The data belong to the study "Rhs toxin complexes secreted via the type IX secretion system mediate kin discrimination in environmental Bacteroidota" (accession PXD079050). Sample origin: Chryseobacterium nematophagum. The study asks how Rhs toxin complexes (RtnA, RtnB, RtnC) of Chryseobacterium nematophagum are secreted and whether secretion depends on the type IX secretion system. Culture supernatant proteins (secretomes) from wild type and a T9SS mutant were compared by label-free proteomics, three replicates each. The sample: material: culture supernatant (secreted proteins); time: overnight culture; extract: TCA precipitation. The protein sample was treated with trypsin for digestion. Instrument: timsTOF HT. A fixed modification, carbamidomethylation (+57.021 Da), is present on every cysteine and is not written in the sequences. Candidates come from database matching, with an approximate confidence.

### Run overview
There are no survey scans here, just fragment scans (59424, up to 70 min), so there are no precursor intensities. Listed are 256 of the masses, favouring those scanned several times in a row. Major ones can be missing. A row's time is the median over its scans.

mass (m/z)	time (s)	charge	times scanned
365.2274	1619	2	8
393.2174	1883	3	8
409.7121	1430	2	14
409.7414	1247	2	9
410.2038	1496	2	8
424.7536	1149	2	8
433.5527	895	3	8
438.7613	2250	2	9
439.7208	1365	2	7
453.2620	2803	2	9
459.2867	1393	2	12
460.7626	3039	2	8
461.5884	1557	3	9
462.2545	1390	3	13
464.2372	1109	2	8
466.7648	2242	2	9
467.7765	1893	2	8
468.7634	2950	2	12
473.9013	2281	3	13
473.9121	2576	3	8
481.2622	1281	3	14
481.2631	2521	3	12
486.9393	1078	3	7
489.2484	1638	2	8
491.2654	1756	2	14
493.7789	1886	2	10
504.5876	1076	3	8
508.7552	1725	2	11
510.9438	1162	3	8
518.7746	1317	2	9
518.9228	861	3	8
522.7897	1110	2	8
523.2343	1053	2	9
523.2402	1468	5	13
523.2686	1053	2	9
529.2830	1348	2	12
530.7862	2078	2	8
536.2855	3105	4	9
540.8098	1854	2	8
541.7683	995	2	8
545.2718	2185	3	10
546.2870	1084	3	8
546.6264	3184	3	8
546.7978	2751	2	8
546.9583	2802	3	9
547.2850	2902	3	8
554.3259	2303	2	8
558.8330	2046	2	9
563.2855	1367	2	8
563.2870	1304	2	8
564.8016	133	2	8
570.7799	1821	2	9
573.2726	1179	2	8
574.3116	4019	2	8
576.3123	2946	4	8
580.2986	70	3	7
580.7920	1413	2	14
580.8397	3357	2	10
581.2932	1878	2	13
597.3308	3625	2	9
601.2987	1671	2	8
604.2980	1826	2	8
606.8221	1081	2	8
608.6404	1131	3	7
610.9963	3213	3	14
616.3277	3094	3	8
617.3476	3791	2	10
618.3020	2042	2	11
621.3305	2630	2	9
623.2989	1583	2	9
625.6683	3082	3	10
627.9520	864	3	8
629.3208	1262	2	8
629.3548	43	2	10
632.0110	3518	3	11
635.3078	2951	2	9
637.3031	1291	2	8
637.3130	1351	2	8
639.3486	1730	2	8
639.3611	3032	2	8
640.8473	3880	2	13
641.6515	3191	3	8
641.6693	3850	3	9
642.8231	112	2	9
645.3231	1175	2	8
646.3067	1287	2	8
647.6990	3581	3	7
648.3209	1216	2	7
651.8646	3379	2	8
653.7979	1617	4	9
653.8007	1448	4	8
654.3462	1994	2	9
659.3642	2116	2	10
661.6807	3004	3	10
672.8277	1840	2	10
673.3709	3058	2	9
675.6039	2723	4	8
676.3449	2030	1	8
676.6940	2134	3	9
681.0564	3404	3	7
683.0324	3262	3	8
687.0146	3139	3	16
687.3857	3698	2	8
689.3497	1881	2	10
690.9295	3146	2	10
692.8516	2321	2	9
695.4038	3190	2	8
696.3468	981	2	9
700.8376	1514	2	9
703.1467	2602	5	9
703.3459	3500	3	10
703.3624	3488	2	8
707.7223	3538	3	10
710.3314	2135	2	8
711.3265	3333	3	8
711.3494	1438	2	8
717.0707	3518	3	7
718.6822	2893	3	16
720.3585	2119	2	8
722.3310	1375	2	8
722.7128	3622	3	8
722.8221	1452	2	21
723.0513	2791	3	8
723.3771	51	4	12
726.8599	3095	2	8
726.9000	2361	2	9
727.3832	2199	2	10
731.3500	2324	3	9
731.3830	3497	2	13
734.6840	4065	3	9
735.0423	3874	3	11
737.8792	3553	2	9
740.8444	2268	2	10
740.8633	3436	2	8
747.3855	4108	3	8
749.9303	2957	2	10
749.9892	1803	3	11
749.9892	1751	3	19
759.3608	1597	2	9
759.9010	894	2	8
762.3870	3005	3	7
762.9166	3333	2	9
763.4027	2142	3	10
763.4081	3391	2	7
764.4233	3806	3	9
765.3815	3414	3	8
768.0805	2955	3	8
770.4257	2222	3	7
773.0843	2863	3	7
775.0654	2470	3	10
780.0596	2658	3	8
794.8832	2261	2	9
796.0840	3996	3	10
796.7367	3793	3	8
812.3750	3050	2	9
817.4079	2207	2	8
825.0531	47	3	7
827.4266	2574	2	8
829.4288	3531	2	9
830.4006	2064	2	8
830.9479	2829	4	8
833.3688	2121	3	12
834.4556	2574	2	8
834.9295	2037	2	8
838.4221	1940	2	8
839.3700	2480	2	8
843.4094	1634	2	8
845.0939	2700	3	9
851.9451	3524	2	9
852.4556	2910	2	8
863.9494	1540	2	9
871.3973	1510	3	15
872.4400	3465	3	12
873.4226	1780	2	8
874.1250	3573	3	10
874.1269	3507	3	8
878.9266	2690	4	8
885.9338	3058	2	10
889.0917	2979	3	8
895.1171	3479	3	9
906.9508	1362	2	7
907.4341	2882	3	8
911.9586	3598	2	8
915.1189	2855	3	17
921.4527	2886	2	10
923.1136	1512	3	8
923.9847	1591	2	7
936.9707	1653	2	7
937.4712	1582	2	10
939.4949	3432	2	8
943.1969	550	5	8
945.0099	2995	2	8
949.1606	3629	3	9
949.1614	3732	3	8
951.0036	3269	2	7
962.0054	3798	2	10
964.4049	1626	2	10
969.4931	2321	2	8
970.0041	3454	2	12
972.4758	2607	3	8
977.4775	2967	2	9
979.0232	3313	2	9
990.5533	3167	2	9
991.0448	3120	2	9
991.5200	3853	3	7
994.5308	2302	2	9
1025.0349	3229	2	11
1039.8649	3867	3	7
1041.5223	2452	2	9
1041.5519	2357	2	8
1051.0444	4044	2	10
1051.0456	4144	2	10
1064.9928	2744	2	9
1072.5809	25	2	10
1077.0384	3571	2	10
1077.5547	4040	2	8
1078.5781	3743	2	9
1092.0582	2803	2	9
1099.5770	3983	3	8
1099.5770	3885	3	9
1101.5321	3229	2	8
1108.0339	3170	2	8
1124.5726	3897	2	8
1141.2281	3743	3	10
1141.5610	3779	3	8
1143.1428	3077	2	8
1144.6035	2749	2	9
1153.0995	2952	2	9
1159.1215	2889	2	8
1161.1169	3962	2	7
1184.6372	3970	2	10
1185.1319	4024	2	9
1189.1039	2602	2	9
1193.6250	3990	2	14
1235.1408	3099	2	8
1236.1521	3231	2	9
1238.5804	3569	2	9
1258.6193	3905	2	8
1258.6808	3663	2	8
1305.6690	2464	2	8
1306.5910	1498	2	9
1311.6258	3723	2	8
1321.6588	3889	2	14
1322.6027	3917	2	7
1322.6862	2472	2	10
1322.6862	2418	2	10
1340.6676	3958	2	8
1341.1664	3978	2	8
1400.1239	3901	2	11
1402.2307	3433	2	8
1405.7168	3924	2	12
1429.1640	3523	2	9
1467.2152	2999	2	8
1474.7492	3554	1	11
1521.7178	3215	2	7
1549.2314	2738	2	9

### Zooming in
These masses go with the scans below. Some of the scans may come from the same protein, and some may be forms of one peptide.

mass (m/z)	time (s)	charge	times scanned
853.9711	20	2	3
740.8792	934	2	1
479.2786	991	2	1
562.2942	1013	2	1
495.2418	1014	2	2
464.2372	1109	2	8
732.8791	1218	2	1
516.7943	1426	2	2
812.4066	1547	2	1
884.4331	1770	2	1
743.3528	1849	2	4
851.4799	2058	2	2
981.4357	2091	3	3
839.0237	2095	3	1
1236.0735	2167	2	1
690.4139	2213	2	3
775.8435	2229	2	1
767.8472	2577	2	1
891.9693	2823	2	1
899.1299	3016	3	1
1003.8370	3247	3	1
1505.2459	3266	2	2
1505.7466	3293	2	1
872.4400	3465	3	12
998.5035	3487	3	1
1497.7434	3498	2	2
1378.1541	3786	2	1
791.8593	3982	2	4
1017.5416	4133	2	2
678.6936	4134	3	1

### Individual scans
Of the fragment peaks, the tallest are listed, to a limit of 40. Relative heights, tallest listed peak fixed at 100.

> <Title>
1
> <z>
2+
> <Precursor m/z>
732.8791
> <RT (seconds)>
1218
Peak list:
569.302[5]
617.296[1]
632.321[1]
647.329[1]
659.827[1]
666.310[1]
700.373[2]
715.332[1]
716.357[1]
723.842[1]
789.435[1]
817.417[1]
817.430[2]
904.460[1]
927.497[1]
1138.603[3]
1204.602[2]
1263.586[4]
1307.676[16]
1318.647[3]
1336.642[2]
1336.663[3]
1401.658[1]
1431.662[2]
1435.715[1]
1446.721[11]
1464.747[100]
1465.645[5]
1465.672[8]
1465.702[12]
Rank 1: TSMREIVSGKDNK, probability 90%
Ion assignments:
659.827,b12^2+
789.435,a7
817.430,b7
904.460,b8
1204.602,b11
1318.647,b12
1464.747,parent

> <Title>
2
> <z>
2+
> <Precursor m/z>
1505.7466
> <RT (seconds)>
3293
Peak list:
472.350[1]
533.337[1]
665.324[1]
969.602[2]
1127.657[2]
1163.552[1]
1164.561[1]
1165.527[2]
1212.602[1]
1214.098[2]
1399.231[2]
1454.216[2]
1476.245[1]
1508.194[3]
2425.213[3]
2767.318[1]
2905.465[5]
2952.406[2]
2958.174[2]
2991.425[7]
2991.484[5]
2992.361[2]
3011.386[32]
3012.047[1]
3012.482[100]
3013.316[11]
Rank 1: GFNIGDTNTCVTPVM(+15.99)MQGTPVEATLLVK selected as M+1, probability 30% or GFNIGDTNTCVTPVMM(+15.99)QGTPVEATLLVK selected as M+1, probability 25% or something unlisted, probability 45%
Ion assignments, taking the likeliest candidate:
472.350,y4
969.602,y9
1127.657,y11
2952.406,y27

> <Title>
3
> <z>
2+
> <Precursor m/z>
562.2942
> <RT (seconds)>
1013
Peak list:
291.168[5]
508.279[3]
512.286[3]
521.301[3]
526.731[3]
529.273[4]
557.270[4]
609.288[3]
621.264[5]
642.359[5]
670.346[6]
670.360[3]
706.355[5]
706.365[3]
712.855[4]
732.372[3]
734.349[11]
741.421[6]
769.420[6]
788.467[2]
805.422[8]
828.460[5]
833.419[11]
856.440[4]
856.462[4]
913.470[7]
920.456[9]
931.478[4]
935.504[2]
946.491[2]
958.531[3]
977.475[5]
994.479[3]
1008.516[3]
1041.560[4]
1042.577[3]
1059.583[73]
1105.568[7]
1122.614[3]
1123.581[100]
Rank 1: TSM(+15.99)REIVSGK, probability 90%
Ion assignments:
291.168,y3
557.270,b5-64
621.264,b5
706.355,a6
734.349,b6
769.420,b7-64
788.467,y7
805.422,a7
833.419,b7
920.456,b8
935.504,y8
958.531,y9-64
977.475,b9
1123.581,parent

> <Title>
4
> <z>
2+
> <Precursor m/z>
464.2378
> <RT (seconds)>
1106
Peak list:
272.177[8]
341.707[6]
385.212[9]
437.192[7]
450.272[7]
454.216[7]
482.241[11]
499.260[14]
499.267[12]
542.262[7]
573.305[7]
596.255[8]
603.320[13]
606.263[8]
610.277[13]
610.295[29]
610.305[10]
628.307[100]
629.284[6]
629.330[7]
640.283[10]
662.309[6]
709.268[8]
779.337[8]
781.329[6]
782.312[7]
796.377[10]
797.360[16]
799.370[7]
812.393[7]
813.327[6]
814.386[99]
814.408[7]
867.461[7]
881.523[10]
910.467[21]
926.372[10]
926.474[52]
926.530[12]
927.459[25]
Rank 1: LWENTHK, probability 99%
Ion assignments:
272.177,a2
385.212,y3
482.241,y4-17
499.260,y4
610.295,y5-18
628.307,y5
796.377,y6-18
797.360,y6-17
814.386,y6

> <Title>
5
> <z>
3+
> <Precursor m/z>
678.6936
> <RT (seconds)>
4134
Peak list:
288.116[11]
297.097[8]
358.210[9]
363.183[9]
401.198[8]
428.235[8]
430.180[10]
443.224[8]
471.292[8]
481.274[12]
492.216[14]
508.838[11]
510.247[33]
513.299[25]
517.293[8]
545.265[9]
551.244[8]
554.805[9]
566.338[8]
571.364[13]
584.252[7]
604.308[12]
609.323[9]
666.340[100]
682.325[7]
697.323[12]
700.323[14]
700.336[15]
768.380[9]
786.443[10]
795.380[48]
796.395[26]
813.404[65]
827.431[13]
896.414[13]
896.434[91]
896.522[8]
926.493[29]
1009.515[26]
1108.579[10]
Rank 1: VAQETGGGILVITEGVFGMR, probability 99%
Ion assignments:
363.183,y3
510.247,y4
554.805,y10^2+
609.323,y5
666.340,y6
682.325,b8-18
700.323,b8
795.380,y7
796.395,b9-17
813.404,b9
896.434,y8
926.493,b10
1009.515,y9
1108.579,y10

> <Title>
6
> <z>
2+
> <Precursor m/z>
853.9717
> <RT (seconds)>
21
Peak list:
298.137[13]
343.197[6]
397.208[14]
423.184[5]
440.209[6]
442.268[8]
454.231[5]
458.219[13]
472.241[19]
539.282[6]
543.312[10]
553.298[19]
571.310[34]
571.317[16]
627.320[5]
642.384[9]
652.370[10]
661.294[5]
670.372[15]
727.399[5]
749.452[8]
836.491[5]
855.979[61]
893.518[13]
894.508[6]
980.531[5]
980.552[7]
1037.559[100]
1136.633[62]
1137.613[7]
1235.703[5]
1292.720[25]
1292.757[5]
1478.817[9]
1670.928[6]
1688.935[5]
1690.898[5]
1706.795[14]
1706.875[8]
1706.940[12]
Rank 1: DISVGVVGSGSFATAIVK, probability 99%
Ion assignments:
298.137,b3-18
343.197,SVGV internal
397.208,b4-18
454.231,b5-18
472.241,b5
543.312,a6
553.298,b6-18
571.310,b6
642.384,a7
652.370,b7-18
670.372,b7
727.399,b8
749.452,y7
836.491,y8
893.518,y9
980.531,y10
1037.559,y11
1136.633,y12
1235.703,y13
1292.720,y14
1478.817,y16
1706.940,parent

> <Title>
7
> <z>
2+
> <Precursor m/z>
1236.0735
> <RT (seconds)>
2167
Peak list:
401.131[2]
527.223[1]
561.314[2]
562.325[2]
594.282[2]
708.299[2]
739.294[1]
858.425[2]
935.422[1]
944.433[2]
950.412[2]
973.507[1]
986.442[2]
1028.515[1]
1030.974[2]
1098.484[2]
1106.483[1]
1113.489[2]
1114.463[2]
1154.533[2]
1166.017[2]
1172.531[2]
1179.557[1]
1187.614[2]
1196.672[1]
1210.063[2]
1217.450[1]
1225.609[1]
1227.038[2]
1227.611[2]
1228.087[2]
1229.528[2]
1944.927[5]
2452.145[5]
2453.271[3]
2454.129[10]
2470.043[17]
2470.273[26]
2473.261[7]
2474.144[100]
Rank 1: FTYDTETKEMTVNYADNTSLK, probability 90%
Ion assignments:
527.223,b4
562.325,y5
739.294,b6-18
986.442,b8
1098.484,b9-17
1106.483,b19^2+
1225.609,y11
1229.528,b10-17
1944.927,y17

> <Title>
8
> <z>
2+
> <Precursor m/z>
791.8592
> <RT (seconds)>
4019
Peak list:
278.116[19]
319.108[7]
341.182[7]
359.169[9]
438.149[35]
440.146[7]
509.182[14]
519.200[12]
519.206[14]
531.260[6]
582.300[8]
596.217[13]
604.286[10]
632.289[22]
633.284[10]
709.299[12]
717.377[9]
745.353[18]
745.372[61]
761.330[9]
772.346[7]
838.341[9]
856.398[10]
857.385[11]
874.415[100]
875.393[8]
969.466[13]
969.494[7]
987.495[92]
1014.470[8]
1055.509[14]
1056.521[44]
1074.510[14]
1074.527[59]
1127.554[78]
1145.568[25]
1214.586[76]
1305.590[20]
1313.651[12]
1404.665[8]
Rank 1: CPNFLLEISACVC, probability 98%
Ion assignments:
278.116,y2
319.108,SAC internal
359.169,PNF internal
438.149,y3
509.182,y4
519.200,b4
596.217,y5
604.286,a5
632.289,b5
709.299,y6
717.377,a6
745.372,b6
838.341,y7
856.398,b7-18
857.385,b7-17
874.415,b7
969.494,b8-18
987.495,b8
1056.521,b9-18
1074.527,b9
1127.554,b10-18
1145.568,b10
1305.590,b11
1404.665,b12

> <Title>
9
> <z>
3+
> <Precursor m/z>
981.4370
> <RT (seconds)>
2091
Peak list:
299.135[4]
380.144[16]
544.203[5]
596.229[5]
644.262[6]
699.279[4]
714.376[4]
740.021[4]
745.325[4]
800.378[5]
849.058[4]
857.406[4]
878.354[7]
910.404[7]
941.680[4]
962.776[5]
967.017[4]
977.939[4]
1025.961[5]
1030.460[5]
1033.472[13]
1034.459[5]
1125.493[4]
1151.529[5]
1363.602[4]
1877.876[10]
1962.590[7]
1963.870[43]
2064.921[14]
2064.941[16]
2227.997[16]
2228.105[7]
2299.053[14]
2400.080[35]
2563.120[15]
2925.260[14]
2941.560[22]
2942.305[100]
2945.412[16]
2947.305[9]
Rank 1: TDYYTAYTSYDGDGIDCHVNGKIEGK, probability 90%
Ion assignments:
380.144,b3
644.262,b5
857.406,y16^2+
878.354,b7
1363.602,y24^2+
1963.870,y18
2064.921,y19
2227.997,y20
2299.053,y21
2400.080,y22
2563.120,y23

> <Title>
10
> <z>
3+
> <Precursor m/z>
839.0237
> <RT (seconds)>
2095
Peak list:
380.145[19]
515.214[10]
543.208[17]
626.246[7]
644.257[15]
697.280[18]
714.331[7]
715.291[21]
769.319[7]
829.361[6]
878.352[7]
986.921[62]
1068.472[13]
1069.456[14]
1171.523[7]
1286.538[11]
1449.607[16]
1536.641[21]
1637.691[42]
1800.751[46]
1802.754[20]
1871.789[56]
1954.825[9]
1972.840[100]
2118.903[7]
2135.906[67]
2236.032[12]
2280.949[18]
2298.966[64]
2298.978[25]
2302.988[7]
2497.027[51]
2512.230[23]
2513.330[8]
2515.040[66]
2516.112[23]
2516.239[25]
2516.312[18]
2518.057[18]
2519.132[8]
Compared with scan 9, this peptide measures about 427.24 Da lighter. Shared peaks include scan 9's b3, b5 and b7. Moved by the same mass: scan 9's y18 to 1536.641 (y14 here), y19 to 1637.691 (y15 here), y20 to 1800.751 (y16 here), y21 to 1871.789 (y17 here), y22 to 1972.840 (y18 here).
Rank 1: TDYYTAYTSYDGDGIDCHVNGK, probability 99%
Ion assignments:
380.145,b3
515.214,a4
543.208,b4
626.246,b5-18
644.257,b5
697.280,b6-18
714.331,y6
715.291,b6
829.361,y7
878.352,b7
986.921,y18^2+
1171.523,y11
1286.538,y12
1449.607,y13
1536.641,y14
1637.691,y15
1800.751,y16
1871.789,y17
1954.825,y18-18
1972.840,y18
2135.906,y19
2280.949,y20-18
2298.966,y20
2515.040,parent

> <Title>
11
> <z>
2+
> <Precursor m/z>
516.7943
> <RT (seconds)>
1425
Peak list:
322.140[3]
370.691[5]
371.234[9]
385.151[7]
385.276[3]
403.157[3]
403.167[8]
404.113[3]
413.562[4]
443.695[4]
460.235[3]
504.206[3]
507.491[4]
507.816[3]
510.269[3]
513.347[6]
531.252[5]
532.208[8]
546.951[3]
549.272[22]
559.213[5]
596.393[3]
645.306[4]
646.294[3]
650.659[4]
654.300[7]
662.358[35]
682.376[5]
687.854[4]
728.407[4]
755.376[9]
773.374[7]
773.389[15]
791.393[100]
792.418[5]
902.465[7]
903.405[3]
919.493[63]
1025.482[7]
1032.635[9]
Rank 1: LKEICELK, probability 99%
Ion assignments:
371.234,b3
403.167,EIC internal
532.208,EICE internal
549.272,y4
662.358,y5
755.376,b6-18
773.389,b6
791.393,y6
902.465,y7-17
919.493,y7

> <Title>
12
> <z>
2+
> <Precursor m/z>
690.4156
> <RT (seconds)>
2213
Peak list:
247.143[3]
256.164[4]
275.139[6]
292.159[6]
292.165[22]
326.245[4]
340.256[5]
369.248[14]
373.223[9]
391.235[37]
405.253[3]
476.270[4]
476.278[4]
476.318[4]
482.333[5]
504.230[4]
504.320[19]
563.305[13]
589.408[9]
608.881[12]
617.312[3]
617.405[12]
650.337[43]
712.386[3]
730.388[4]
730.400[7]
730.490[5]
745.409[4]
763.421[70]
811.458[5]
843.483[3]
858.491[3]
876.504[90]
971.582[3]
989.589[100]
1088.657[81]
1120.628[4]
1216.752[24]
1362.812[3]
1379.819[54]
Rank 1: YKVIILSSSELK, probability 99%
Ion assignments:
275.139,b2-17
292.165,b2
326.245,VII internal
373.223,b3-18
391.235,b3
476.270,y4
504.320,b4
563.305,y5
589.408,a5
608.881,y11^2+
617.405,b5
650.337,y6
730.490,b6
745.409,y7-18
763.421,y7
858.491,y8-18
876.504,y8
971.582,y9-18
989.589,y9
1088.657,y10
1120.628,b10
1216.752,y11
1379.819,parent

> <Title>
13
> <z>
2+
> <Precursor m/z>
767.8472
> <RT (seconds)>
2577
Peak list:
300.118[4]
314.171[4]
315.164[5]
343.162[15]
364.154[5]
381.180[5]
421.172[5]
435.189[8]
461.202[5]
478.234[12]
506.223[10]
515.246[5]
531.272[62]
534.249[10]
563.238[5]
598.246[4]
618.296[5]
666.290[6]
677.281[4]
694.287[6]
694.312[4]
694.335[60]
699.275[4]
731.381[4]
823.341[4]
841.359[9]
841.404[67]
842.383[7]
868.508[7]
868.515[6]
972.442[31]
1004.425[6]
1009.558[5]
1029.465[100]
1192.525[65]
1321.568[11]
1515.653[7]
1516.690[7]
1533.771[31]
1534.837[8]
Rank 1: AAAEYGMFYPMGAR, probability 99%
Ion assignments:
315.164,a4
343.162,b4
421.172,AEYG internal
435.189,AAEY internal
478.234,a5
506.223,b5
515.246,y9^2+
531.272,y5
563.238,b6
666.290,a7
694.287,b7
694.335,y6
823.341,b8-18
841.359,b8
841.404,y7
972.442,y8
1004.425,b9
1029.465,y9
1192.525,y10
1321.568,y11

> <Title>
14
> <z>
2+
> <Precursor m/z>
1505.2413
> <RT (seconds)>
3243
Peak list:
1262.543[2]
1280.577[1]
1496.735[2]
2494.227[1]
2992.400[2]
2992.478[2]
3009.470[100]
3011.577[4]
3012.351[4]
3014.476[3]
Rank 1: GFNIGDTNTCVTPVMM(+15.99)QGTPVEATLLVK, probability 30% or GFNIGDTNTCVTPVM(+15.99)MQGTPVEATLLVK, probability 30% or something unlisted, probability 40%
Ion assignments, taking the likeliest candidate:
1262.543,b12-18
1280.577,b12
1496.735,parent-17^2+
3009.470,parent

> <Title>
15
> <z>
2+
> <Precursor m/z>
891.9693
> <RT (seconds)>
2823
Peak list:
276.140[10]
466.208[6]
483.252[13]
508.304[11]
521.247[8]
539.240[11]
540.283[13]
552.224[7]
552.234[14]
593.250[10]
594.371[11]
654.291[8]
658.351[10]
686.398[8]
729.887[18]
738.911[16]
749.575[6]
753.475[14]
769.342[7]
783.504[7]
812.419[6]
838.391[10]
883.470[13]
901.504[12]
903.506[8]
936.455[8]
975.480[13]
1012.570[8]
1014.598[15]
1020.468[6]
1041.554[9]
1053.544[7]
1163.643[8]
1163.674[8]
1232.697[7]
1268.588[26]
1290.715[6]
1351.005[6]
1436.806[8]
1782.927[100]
Rank 1: SMAGFGAFIAGDKEIIR, probability 90%
Ion assignments:
738.911,y14-17^2+
769.342,b8
901.504,y8
1014.598,y9
1232.697,y11
1436.806,y13
1782.927,parent

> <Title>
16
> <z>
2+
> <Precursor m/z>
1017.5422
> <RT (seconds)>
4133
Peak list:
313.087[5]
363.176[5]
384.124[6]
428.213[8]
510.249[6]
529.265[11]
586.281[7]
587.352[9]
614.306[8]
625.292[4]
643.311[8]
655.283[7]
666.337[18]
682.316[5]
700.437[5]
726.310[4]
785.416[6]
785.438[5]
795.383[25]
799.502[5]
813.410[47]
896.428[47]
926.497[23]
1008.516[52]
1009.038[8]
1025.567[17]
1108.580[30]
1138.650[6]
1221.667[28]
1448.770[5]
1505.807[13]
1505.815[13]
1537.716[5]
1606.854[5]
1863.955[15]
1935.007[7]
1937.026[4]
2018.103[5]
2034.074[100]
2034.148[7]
Same neutral mass as scan 5, in a different charge state and at about the same time. Shared peaks include that scan's b9, b10, y3, y4, y6, y7, y8 and y10.
Rank 1: VAQETGGGILVITEGVFGMR, probability 99%
Ion assignments:
363.176,y3
428.213,b4
510.249,y4
529.265,b5
586.281,b6
625.292,b7-18
643.311,b7
666.337,y6
682.316,b8-18
785.416,a9
795.383,y7
813.410,b9
896.428,y8
926.497,b10
1008.516,parent-18^2+
1009.038,parent-17^2+
1025.567,b11
1108.580,y10
1138.650,b12
1221.667,y11
1448.770,y14
1505.815,y15
1606.854,y16
1863.955,y18
1935.007,y19
2034.074,parent

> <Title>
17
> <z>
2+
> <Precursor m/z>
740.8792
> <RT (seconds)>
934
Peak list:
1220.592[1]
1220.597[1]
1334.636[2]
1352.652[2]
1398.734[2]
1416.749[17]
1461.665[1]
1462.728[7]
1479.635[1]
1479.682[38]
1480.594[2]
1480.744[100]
Rank 1: TSM(+15.99)REIVSGKDNK, probability 60% or something unlisted, probability 40%
Ion assignments:
1220.592,b11
1334.636,b12
1480.744,parent

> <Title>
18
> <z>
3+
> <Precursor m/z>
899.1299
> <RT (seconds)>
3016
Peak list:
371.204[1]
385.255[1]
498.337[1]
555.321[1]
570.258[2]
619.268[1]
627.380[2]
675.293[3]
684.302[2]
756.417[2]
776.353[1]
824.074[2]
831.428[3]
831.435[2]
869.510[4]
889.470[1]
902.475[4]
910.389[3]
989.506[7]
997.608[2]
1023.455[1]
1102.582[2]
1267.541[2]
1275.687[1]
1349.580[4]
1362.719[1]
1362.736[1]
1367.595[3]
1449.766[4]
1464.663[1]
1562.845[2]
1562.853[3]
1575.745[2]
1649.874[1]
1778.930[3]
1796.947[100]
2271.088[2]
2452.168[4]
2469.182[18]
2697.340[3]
Rank 1: LIPTASHTDAEINETLSAFEAIHSK, probability 90%
Ion assignments:
371.204,y3
555.321,y5
831.435,y7
902.475,y8
989.506,y9
1102.582,y10
1575.745,b15-18
2271.088,y21
2452.168,y23-17
2469.182,y23

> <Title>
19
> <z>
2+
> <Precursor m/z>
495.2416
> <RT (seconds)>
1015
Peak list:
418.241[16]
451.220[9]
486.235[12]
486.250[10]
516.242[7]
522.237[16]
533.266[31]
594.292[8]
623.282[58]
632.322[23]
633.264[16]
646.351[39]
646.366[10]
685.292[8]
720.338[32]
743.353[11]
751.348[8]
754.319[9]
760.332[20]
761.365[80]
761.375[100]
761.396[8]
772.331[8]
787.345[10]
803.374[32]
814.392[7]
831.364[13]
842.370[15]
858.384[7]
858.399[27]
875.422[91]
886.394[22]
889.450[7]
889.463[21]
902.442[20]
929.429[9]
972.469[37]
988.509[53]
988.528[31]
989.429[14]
Rank 1: SVT(-18.01)PTGCSAK, probability 85% or something unlisted, probability 15%
Ion assignments:
486.235,parent-18^2+
522.237,y5
623.282,y6
685.292,b7
720.338,y7
754.319,b8-18
772.331,b8
803.374,y8
902.442,y9

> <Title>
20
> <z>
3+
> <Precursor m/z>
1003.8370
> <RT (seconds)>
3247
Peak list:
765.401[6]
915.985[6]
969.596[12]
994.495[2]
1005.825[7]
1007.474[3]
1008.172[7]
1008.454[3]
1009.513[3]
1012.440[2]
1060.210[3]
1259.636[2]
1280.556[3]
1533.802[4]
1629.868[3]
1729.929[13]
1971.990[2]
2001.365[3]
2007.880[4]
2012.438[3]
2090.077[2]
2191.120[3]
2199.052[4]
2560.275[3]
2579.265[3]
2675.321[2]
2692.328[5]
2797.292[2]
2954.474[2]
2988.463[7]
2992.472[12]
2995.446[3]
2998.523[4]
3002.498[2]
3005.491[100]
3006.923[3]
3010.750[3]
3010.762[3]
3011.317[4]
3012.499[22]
Rank 1: GFNIGDTNTCVTPVMM(+15.99)QGTPVEATLLVK, probability 35% or GFNIGDTNTCVTPVM(+15.99)MQGTPVEATLLVK, probability 25% or something unlisted, probability 40%
Ion assignments, taking the likeliest candidate:
915.985,y17^2+
969.596,y9
1280.556,b12
1533.802,y14
1729.929,y16
2090.077,y19
2191.120,y20
2560.275,y24-18

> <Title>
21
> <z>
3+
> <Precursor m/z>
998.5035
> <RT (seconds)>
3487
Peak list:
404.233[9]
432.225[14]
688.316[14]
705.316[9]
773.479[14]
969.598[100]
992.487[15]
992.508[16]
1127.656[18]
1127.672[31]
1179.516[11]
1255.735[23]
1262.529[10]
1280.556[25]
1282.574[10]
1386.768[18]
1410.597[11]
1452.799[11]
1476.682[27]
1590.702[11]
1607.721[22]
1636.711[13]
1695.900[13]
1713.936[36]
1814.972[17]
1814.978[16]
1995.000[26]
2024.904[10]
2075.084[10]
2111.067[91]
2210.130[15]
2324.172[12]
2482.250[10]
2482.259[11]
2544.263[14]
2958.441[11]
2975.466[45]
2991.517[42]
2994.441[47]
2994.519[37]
Rank 1: GFNIGDTNTCVTPVMMQGTPVEATLLVK, probability 90%
Ion assignments:
404.233,a4
432.225,b4
705.316,b7
773.479,y7
969.598,y9
992.487,parent-18^3+
1127.672,y11
1179.516,b11
1255.735,y12
1280.556,b12
1386.768,y13
1476.682,b14
1590.702,b15-17
1607.721,b15
1713.936,y16
1814.978,y17
2024.904,b19
2544.263,y24-18

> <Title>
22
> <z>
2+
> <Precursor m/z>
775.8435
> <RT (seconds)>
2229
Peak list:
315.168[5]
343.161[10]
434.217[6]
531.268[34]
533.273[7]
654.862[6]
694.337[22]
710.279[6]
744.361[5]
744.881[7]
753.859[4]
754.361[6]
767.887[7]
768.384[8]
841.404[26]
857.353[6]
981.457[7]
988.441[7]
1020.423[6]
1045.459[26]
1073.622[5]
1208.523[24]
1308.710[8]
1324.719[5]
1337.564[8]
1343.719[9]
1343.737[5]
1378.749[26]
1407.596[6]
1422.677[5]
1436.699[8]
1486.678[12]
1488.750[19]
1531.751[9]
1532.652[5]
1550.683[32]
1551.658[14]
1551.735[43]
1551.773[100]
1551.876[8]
Against scan 13, this peptide measures about 15.99 Da heavier. Shared peaks include that scan's b4, y5, y6 and y7. Moved by the same mass: that scan's b7 to 710.279, b8 to 857.353, b9 to 1020.423, y8 to 988.441, y9 to 1045.459.
Rank 1: AAAEYGM(+15.99)FYPMGAR, probability 99%
Ion assignments:
315.168,a4
343.161,b4
434.217,y4
531.268,y5
694.337,y6
710.279,b7
841.404,y7
857.353,b8
981.457,y9-64
988.441,y8
1020.423,b9
1045.459,y9
1208.523,y10
1337.564,y11
1550.683,parent

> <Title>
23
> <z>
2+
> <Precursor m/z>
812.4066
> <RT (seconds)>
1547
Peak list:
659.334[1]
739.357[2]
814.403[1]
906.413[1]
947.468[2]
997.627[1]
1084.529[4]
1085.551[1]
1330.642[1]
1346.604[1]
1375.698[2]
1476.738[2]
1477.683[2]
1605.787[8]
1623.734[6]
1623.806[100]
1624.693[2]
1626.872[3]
Rank 1: FTYKHNDIESLEK, probability 90%
Ion assignments:
659.334,b5-18
739.357,b12^2+
906.413,b7
947.468,y8
1084.529,y9
1330.642,b11-18
1375.698,y11
1476.738,y12
1477.683,b12
1623.806,parent

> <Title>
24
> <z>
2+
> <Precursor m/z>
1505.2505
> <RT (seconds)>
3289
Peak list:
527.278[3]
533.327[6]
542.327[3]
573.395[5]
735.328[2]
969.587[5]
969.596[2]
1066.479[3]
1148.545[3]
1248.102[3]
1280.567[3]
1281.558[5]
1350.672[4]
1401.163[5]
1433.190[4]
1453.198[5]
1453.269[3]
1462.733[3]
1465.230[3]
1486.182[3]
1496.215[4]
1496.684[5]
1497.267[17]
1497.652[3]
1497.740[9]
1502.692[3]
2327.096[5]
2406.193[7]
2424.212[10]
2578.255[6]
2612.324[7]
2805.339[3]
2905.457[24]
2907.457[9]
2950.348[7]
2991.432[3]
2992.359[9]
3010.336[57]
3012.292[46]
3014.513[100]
Rank 1: GFNIGDTNTCVTPVMM(+15.99)QGTPVEATLLVK, probability 35% or GFNIGDTNTCVTPVM(+15.99)MQGTPVEATLLVK, probability 25% or something unlisted, probability 40%
Ion assignments, taking the likeliest candidate:
573.395,y5
969.596,y9
1280.567,b12
1496.215,parent-18^2+
2406.193,y22
2578.255,y24
2805.339,y26

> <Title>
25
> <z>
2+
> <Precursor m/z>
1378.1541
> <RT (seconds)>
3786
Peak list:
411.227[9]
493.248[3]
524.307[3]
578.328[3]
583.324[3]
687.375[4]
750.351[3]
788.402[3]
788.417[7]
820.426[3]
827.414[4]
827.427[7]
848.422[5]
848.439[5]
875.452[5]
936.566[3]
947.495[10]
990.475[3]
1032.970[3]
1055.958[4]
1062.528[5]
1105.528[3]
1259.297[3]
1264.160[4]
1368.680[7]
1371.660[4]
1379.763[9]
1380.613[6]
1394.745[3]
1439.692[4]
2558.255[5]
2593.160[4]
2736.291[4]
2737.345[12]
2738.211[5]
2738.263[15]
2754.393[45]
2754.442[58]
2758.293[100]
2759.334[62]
Rank 1: LMELFDVVDFNGDGVNDSTYITYK, probability 90%
Ion assignments:
411.227,y3
524.307,y4
687.375,y5
788.417,y6
820.426,a7
848.422,b7
875.452,y7
947.495,b8
990.475,y8
1062.528,b9

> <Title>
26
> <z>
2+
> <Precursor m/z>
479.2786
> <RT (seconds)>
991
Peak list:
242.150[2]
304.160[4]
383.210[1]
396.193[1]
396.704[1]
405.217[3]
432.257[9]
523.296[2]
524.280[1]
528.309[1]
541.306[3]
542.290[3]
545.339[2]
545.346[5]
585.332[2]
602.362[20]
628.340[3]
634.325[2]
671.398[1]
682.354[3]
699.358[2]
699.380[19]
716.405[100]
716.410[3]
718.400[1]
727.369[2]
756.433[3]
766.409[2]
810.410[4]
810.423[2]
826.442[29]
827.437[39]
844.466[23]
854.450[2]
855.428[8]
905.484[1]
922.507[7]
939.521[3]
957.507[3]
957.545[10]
Rank 1: LQNGLKER, probability 99%
Ion assignments:
242.150,b2
304.160,y2
396.193,b4-17
432.257,y3
528.309,y4-17
545.339,y4
585.332,y5-17
602.362,y5
699.380,y6-17
716.405,y6
766.409,b7-17
827.437,y7-17
844.466,y7
957.545,parent

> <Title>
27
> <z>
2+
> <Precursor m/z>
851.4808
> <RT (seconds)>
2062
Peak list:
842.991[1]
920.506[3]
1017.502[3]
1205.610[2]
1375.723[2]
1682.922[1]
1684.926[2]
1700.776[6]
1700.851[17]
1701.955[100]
Rank 1: RVTASINQTISGIDVK, probability 60% or something unlisted, probability 40%
Ion assignments:
1701.955,parent

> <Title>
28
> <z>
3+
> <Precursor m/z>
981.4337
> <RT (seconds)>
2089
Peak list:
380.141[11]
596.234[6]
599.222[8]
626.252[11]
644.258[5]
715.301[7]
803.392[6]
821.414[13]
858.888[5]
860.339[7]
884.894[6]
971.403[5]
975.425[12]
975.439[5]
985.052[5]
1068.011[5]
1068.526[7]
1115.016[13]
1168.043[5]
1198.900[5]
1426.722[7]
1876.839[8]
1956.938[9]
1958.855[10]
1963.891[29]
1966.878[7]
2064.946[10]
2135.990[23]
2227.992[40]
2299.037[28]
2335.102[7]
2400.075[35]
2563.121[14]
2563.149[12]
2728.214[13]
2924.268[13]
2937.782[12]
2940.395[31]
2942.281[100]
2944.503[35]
The same precursor as scan 9 and at about the same time. Shared peaks include scan 9's b3, b5, y18, y19, y20, y21, y22 and y23.
Rank 1: TDYYTAYTSYDGDGIDCHVNGKIEGK, probability 90%
Ion assignments:
380.141,b3
626.252,b5-18
644.258,b5
715.301,b6
860.339,b7-18
975.425,parent-18^3+
1426.722,y13
1876.839,y17
1963.891,y18
2064.946,y19
2227.992,y20
2299.037,y21
2400.075,y22
2563.149,y23
2942.281,parent

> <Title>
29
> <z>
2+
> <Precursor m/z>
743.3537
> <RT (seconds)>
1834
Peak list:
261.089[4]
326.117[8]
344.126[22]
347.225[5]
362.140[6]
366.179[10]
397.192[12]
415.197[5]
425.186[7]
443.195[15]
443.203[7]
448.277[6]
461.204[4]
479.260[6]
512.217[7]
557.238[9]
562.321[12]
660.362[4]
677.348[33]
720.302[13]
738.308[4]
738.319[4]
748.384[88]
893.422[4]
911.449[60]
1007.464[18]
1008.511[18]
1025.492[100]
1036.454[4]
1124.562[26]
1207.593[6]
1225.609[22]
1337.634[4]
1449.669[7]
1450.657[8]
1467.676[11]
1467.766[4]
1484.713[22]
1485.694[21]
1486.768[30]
Rank 1: EMTVNYADNTSLK, probability 99%
Ion assignments:
261.089,b2
344.126,b3-18
362.140,b3
366.179,y7-17^2+
443.195,b4-18
448.277,y4
461.204,b4
557.238,b5-18
562.321,y5
677.348,y6
720.302,b6-18
738.308,b6
748.384,y7
911.449,y8
1025.492,y9
1124.562,y10
1207.593,y11-18
1225.609,y11
1485.694,parent

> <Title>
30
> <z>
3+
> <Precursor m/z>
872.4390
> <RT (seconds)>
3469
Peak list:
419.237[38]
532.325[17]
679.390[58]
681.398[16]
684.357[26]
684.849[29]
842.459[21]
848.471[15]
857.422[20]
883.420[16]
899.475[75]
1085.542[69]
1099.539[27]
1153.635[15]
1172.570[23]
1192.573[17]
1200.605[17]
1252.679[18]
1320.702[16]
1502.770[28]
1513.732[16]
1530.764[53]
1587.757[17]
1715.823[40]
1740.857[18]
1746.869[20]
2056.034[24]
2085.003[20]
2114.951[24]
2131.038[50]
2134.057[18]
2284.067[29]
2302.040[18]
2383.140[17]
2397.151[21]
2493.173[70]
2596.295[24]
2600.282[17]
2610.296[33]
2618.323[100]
Rank 1: IKENPGPLGQFADYGEGYFIFPR, probability 99%
Ion assignments:
419.237,y3
532.325,y4
679.390,y5
684.357,b13^2+
842.459,y6
899.475,y7
1085.542,y9
1172.570,b21^2+
1252.679,b12
1502.770,a14
1513.732,b14-17
1530.764,b14
1587.757,b15
2131.038,y19

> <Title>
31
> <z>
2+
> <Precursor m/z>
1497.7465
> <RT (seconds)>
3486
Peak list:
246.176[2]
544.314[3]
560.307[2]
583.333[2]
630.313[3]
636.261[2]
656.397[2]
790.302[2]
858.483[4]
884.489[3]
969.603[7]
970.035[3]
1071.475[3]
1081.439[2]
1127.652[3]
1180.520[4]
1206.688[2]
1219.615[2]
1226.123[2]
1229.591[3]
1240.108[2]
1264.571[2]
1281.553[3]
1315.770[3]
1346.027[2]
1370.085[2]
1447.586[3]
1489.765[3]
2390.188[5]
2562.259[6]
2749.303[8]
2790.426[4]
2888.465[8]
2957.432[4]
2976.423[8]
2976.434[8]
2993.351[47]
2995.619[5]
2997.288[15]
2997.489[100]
Relative to scan 21, this peptide measures about 0.99 Da heavier. Shared peaks include scan 21's y9 and y11. Shifted by that mass: that scan's b11 to 1180.520, b12 to 1281.553.
Rank 1: GFN(+0.98)IGDTNTCVTPVMMQGTPVEATLLVK, probability 55% or something unlisted, probability 45%
Ion assignments:
969.603,y9
1081.439,b10
1127.652,y11
1180.520,b11
1281.553,b12
2390.188,y22
2562.259,y24
2749.303,b26
2790.426,y26

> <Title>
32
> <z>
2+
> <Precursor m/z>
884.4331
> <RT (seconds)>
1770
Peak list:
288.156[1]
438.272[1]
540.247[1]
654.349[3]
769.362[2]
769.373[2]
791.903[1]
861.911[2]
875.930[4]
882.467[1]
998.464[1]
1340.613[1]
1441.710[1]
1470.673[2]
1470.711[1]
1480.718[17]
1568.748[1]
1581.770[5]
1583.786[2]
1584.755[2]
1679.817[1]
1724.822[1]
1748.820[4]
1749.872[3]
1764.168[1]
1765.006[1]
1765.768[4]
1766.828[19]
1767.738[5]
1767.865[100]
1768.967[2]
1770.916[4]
Rank 1: SVTPTGCSAKDITQFR, probability 60% or something unlisted, probability 40%
Ion assignments:
288.156,b3
875.930,parent-17^2+
1480.718,y13
1581.770,y14
1767.865,parent

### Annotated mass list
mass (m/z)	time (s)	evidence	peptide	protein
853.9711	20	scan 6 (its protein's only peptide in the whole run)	DISVGVVGSGSFATAIVK	Glycerol-3-phosphate dehydrogenase (A0A3M7LBZ1) (rests on one peptide)
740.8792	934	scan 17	TSM(+15.99)REIVSGKDNK (uncertain)	Lipocalin-like domain-containing protein (A0A3M7LE70), if the peptide is right
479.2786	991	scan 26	LQNGLKER	Aminotransferase class I/II-fold pyridoxal phosphate-dependent enzyme (A0A3M7L8D9)
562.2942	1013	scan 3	TSM(+15.99)REIVSGK	Lipocalin-like domain-containing protein (A0A3M7LE70)
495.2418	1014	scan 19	SVT(-18.01)PTGCSAK	Lipocalin-like domain-containing protein (A0A3M7LE70)
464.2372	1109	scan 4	LWENTHK	Aminotransferase class I/II-fold pyridoxal phosphate-dependent enzyme (A0A3M7L8D9)
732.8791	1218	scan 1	TSMREIVSGKDNK	Lipocalin-like domain-containing protein (A0A3M7LE70)
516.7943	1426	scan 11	LKEICELK	Aminotransferase class I/II-fold pyridoxal phosphate-dependent enzyme (A0A3M7L8D9)
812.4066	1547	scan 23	FTYKHNDIESLEK	Aminotransferase class I/II-fold pyridoxal phosphate-dependent enzyme (A0A3M7L8D9)
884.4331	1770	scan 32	SVTPTGCSAKDITQFR (uncertain)	Lipocalin-like domain-containing protein (A0A3M7LE70), if the peptide is right
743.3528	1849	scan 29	EMTVNYADNTSLK	Lipocalin-like domain-containing protein (A0A3M7LE70)
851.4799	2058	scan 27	RVTASINQTISGIDVK (uncertain)	DUF4402 domain-containing protein (A0A3M7L9S3), if the peptide is right
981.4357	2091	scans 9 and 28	TDYYTAYTSYDGDGIDCHVNGKIEGK	Lipocalin-like domain-containing protein (A0A3M7LE70)
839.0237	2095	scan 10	TDYYTAYTSYDGDGIDCHVNGK	Lipocalin-like domain-containing protein (A0A3M7LE70)
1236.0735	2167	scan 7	FTYDTETKEMTVNYADNTSLK	Lipocalin-like domain-containing protein (A0A3M7LE70)
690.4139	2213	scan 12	YKVIILSSSELK	Lipocalin-like domain-containing protein (A0A3M7LE70)
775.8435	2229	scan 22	AAAEYGM(+15.99)FYPMGAR	Aminotransferase class I/II-fold pyridoxal phosphate-dependent enzyme (A0A3M7L8D9)
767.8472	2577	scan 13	AAAEYGMFYPMGAR	Aminotransferase class I/II-fold pyridoxal phosphate-dependent enzyme (A0A3M7L8D9)
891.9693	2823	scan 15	SMAGFGAFIAGDKEIIR	Aminotransferase class I/II-fold pyridoxal phosphate-dependent enzyme (A0A3M7L8D9)
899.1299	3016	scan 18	LIPTASHTDAEINETLSAFEAIHSK	Aminotransferase class I/II-fold pyridoxal phosphate-dependent enzyme (A0A3M7L8D9)
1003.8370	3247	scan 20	GFNIGDTNTCVTPVMM(+15.99)QGTPVEATLLVK (only a guess)	Aminotransferase class I/II-fold pyridoxal phosphate-dependent enzyme (A0A3M7L8D9), if the peptide is right
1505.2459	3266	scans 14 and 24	GFNIGDTNTCVTPVMM(+15.99)QGTPVEATLLVK (only a guess)	Aminotransferase class I/II-fold pyridoxal phosphate-dependent enzyme (A0A3M7L8D9), if the peptide is right
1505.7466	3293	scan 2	GFNIGDTNTCVTPVM(+15.99)MQGTPVEATLLVK selected as M+1 (only a guess)	Aminotransferase class I/II-fold pyridoxal phosphate-dependent enzyme (A0A3M7L8D9), if the peptide is right
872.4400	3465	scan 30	IKENPGPLGQFADYGEGYFIFPR	Aminotransferase class I/II-fold pyridoxal phosphate-dependent enzyme (A0A3M7L8D9)
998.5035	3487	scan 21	GFNIGDTNTCVTPVMMQGTPVEATLLVK	Aminotransferase class I/II-fold pyridoxal phosphate-dependent enzyme (A0A3M7L8D9)
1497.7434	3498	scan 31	GFN(+0.98)IGDTNTCVTPVMMQGTPVEATLLVK (uncertain)	Aminotransferase class I/II-fold pyridoxal phosphate-dependent enzyme (A0A3M7L8D9), if the peptide is right
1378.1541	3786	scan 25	LMELFDVVDFNGDGVNDSTYITYK	Lipocalin-like domain-containing protein (A0A3M7LE70)
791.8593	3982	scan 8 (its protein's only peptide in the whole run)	CPNFLLEISACVC	Bacteriocin (A0A3M7LEZ4) (rests on one peptide)
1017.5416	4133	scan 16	VAQETGGGILVITEGVFGMR	Aminotransferase class I/II-fold pyridoxal phosphate-dependent enzyme (A0A3M7L8D9)
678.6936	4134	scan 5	VAQETGGGILVITEGVFGMR	Aminotransferase class I/II-fold pyridoxal phosphate-dependent enzyme (A0A3M7L8D9)

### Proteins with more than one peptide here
- Scans 1, 3, 7, 9, 10, 12, 19, 25, 28 and 29: 9 peptides of Lipocalin-like domain-containing protein (D1632_09260, A0A3M7LE70). These scans cover residues 37-49, 54-63 and 70-152 of its 153 residues. Scans 17 and 32 may belong here too.
- Scans 4, 5, 11, 13, 15, 16, 18, 21, 22, 23, 26 and 30: 10 peptides of Aminotransferase class I/II-fold pyridoxal phosphate-dependent enzyme (D1632_11585, A0A3M7L8D9). These scans cover residues 8-30, 70-83, 154-166, 174-193, 199-206, 251-267, 307-349 and 376-400 of its 424 residues. Scans 2, 14, 20, 24 and 31 may belong here too.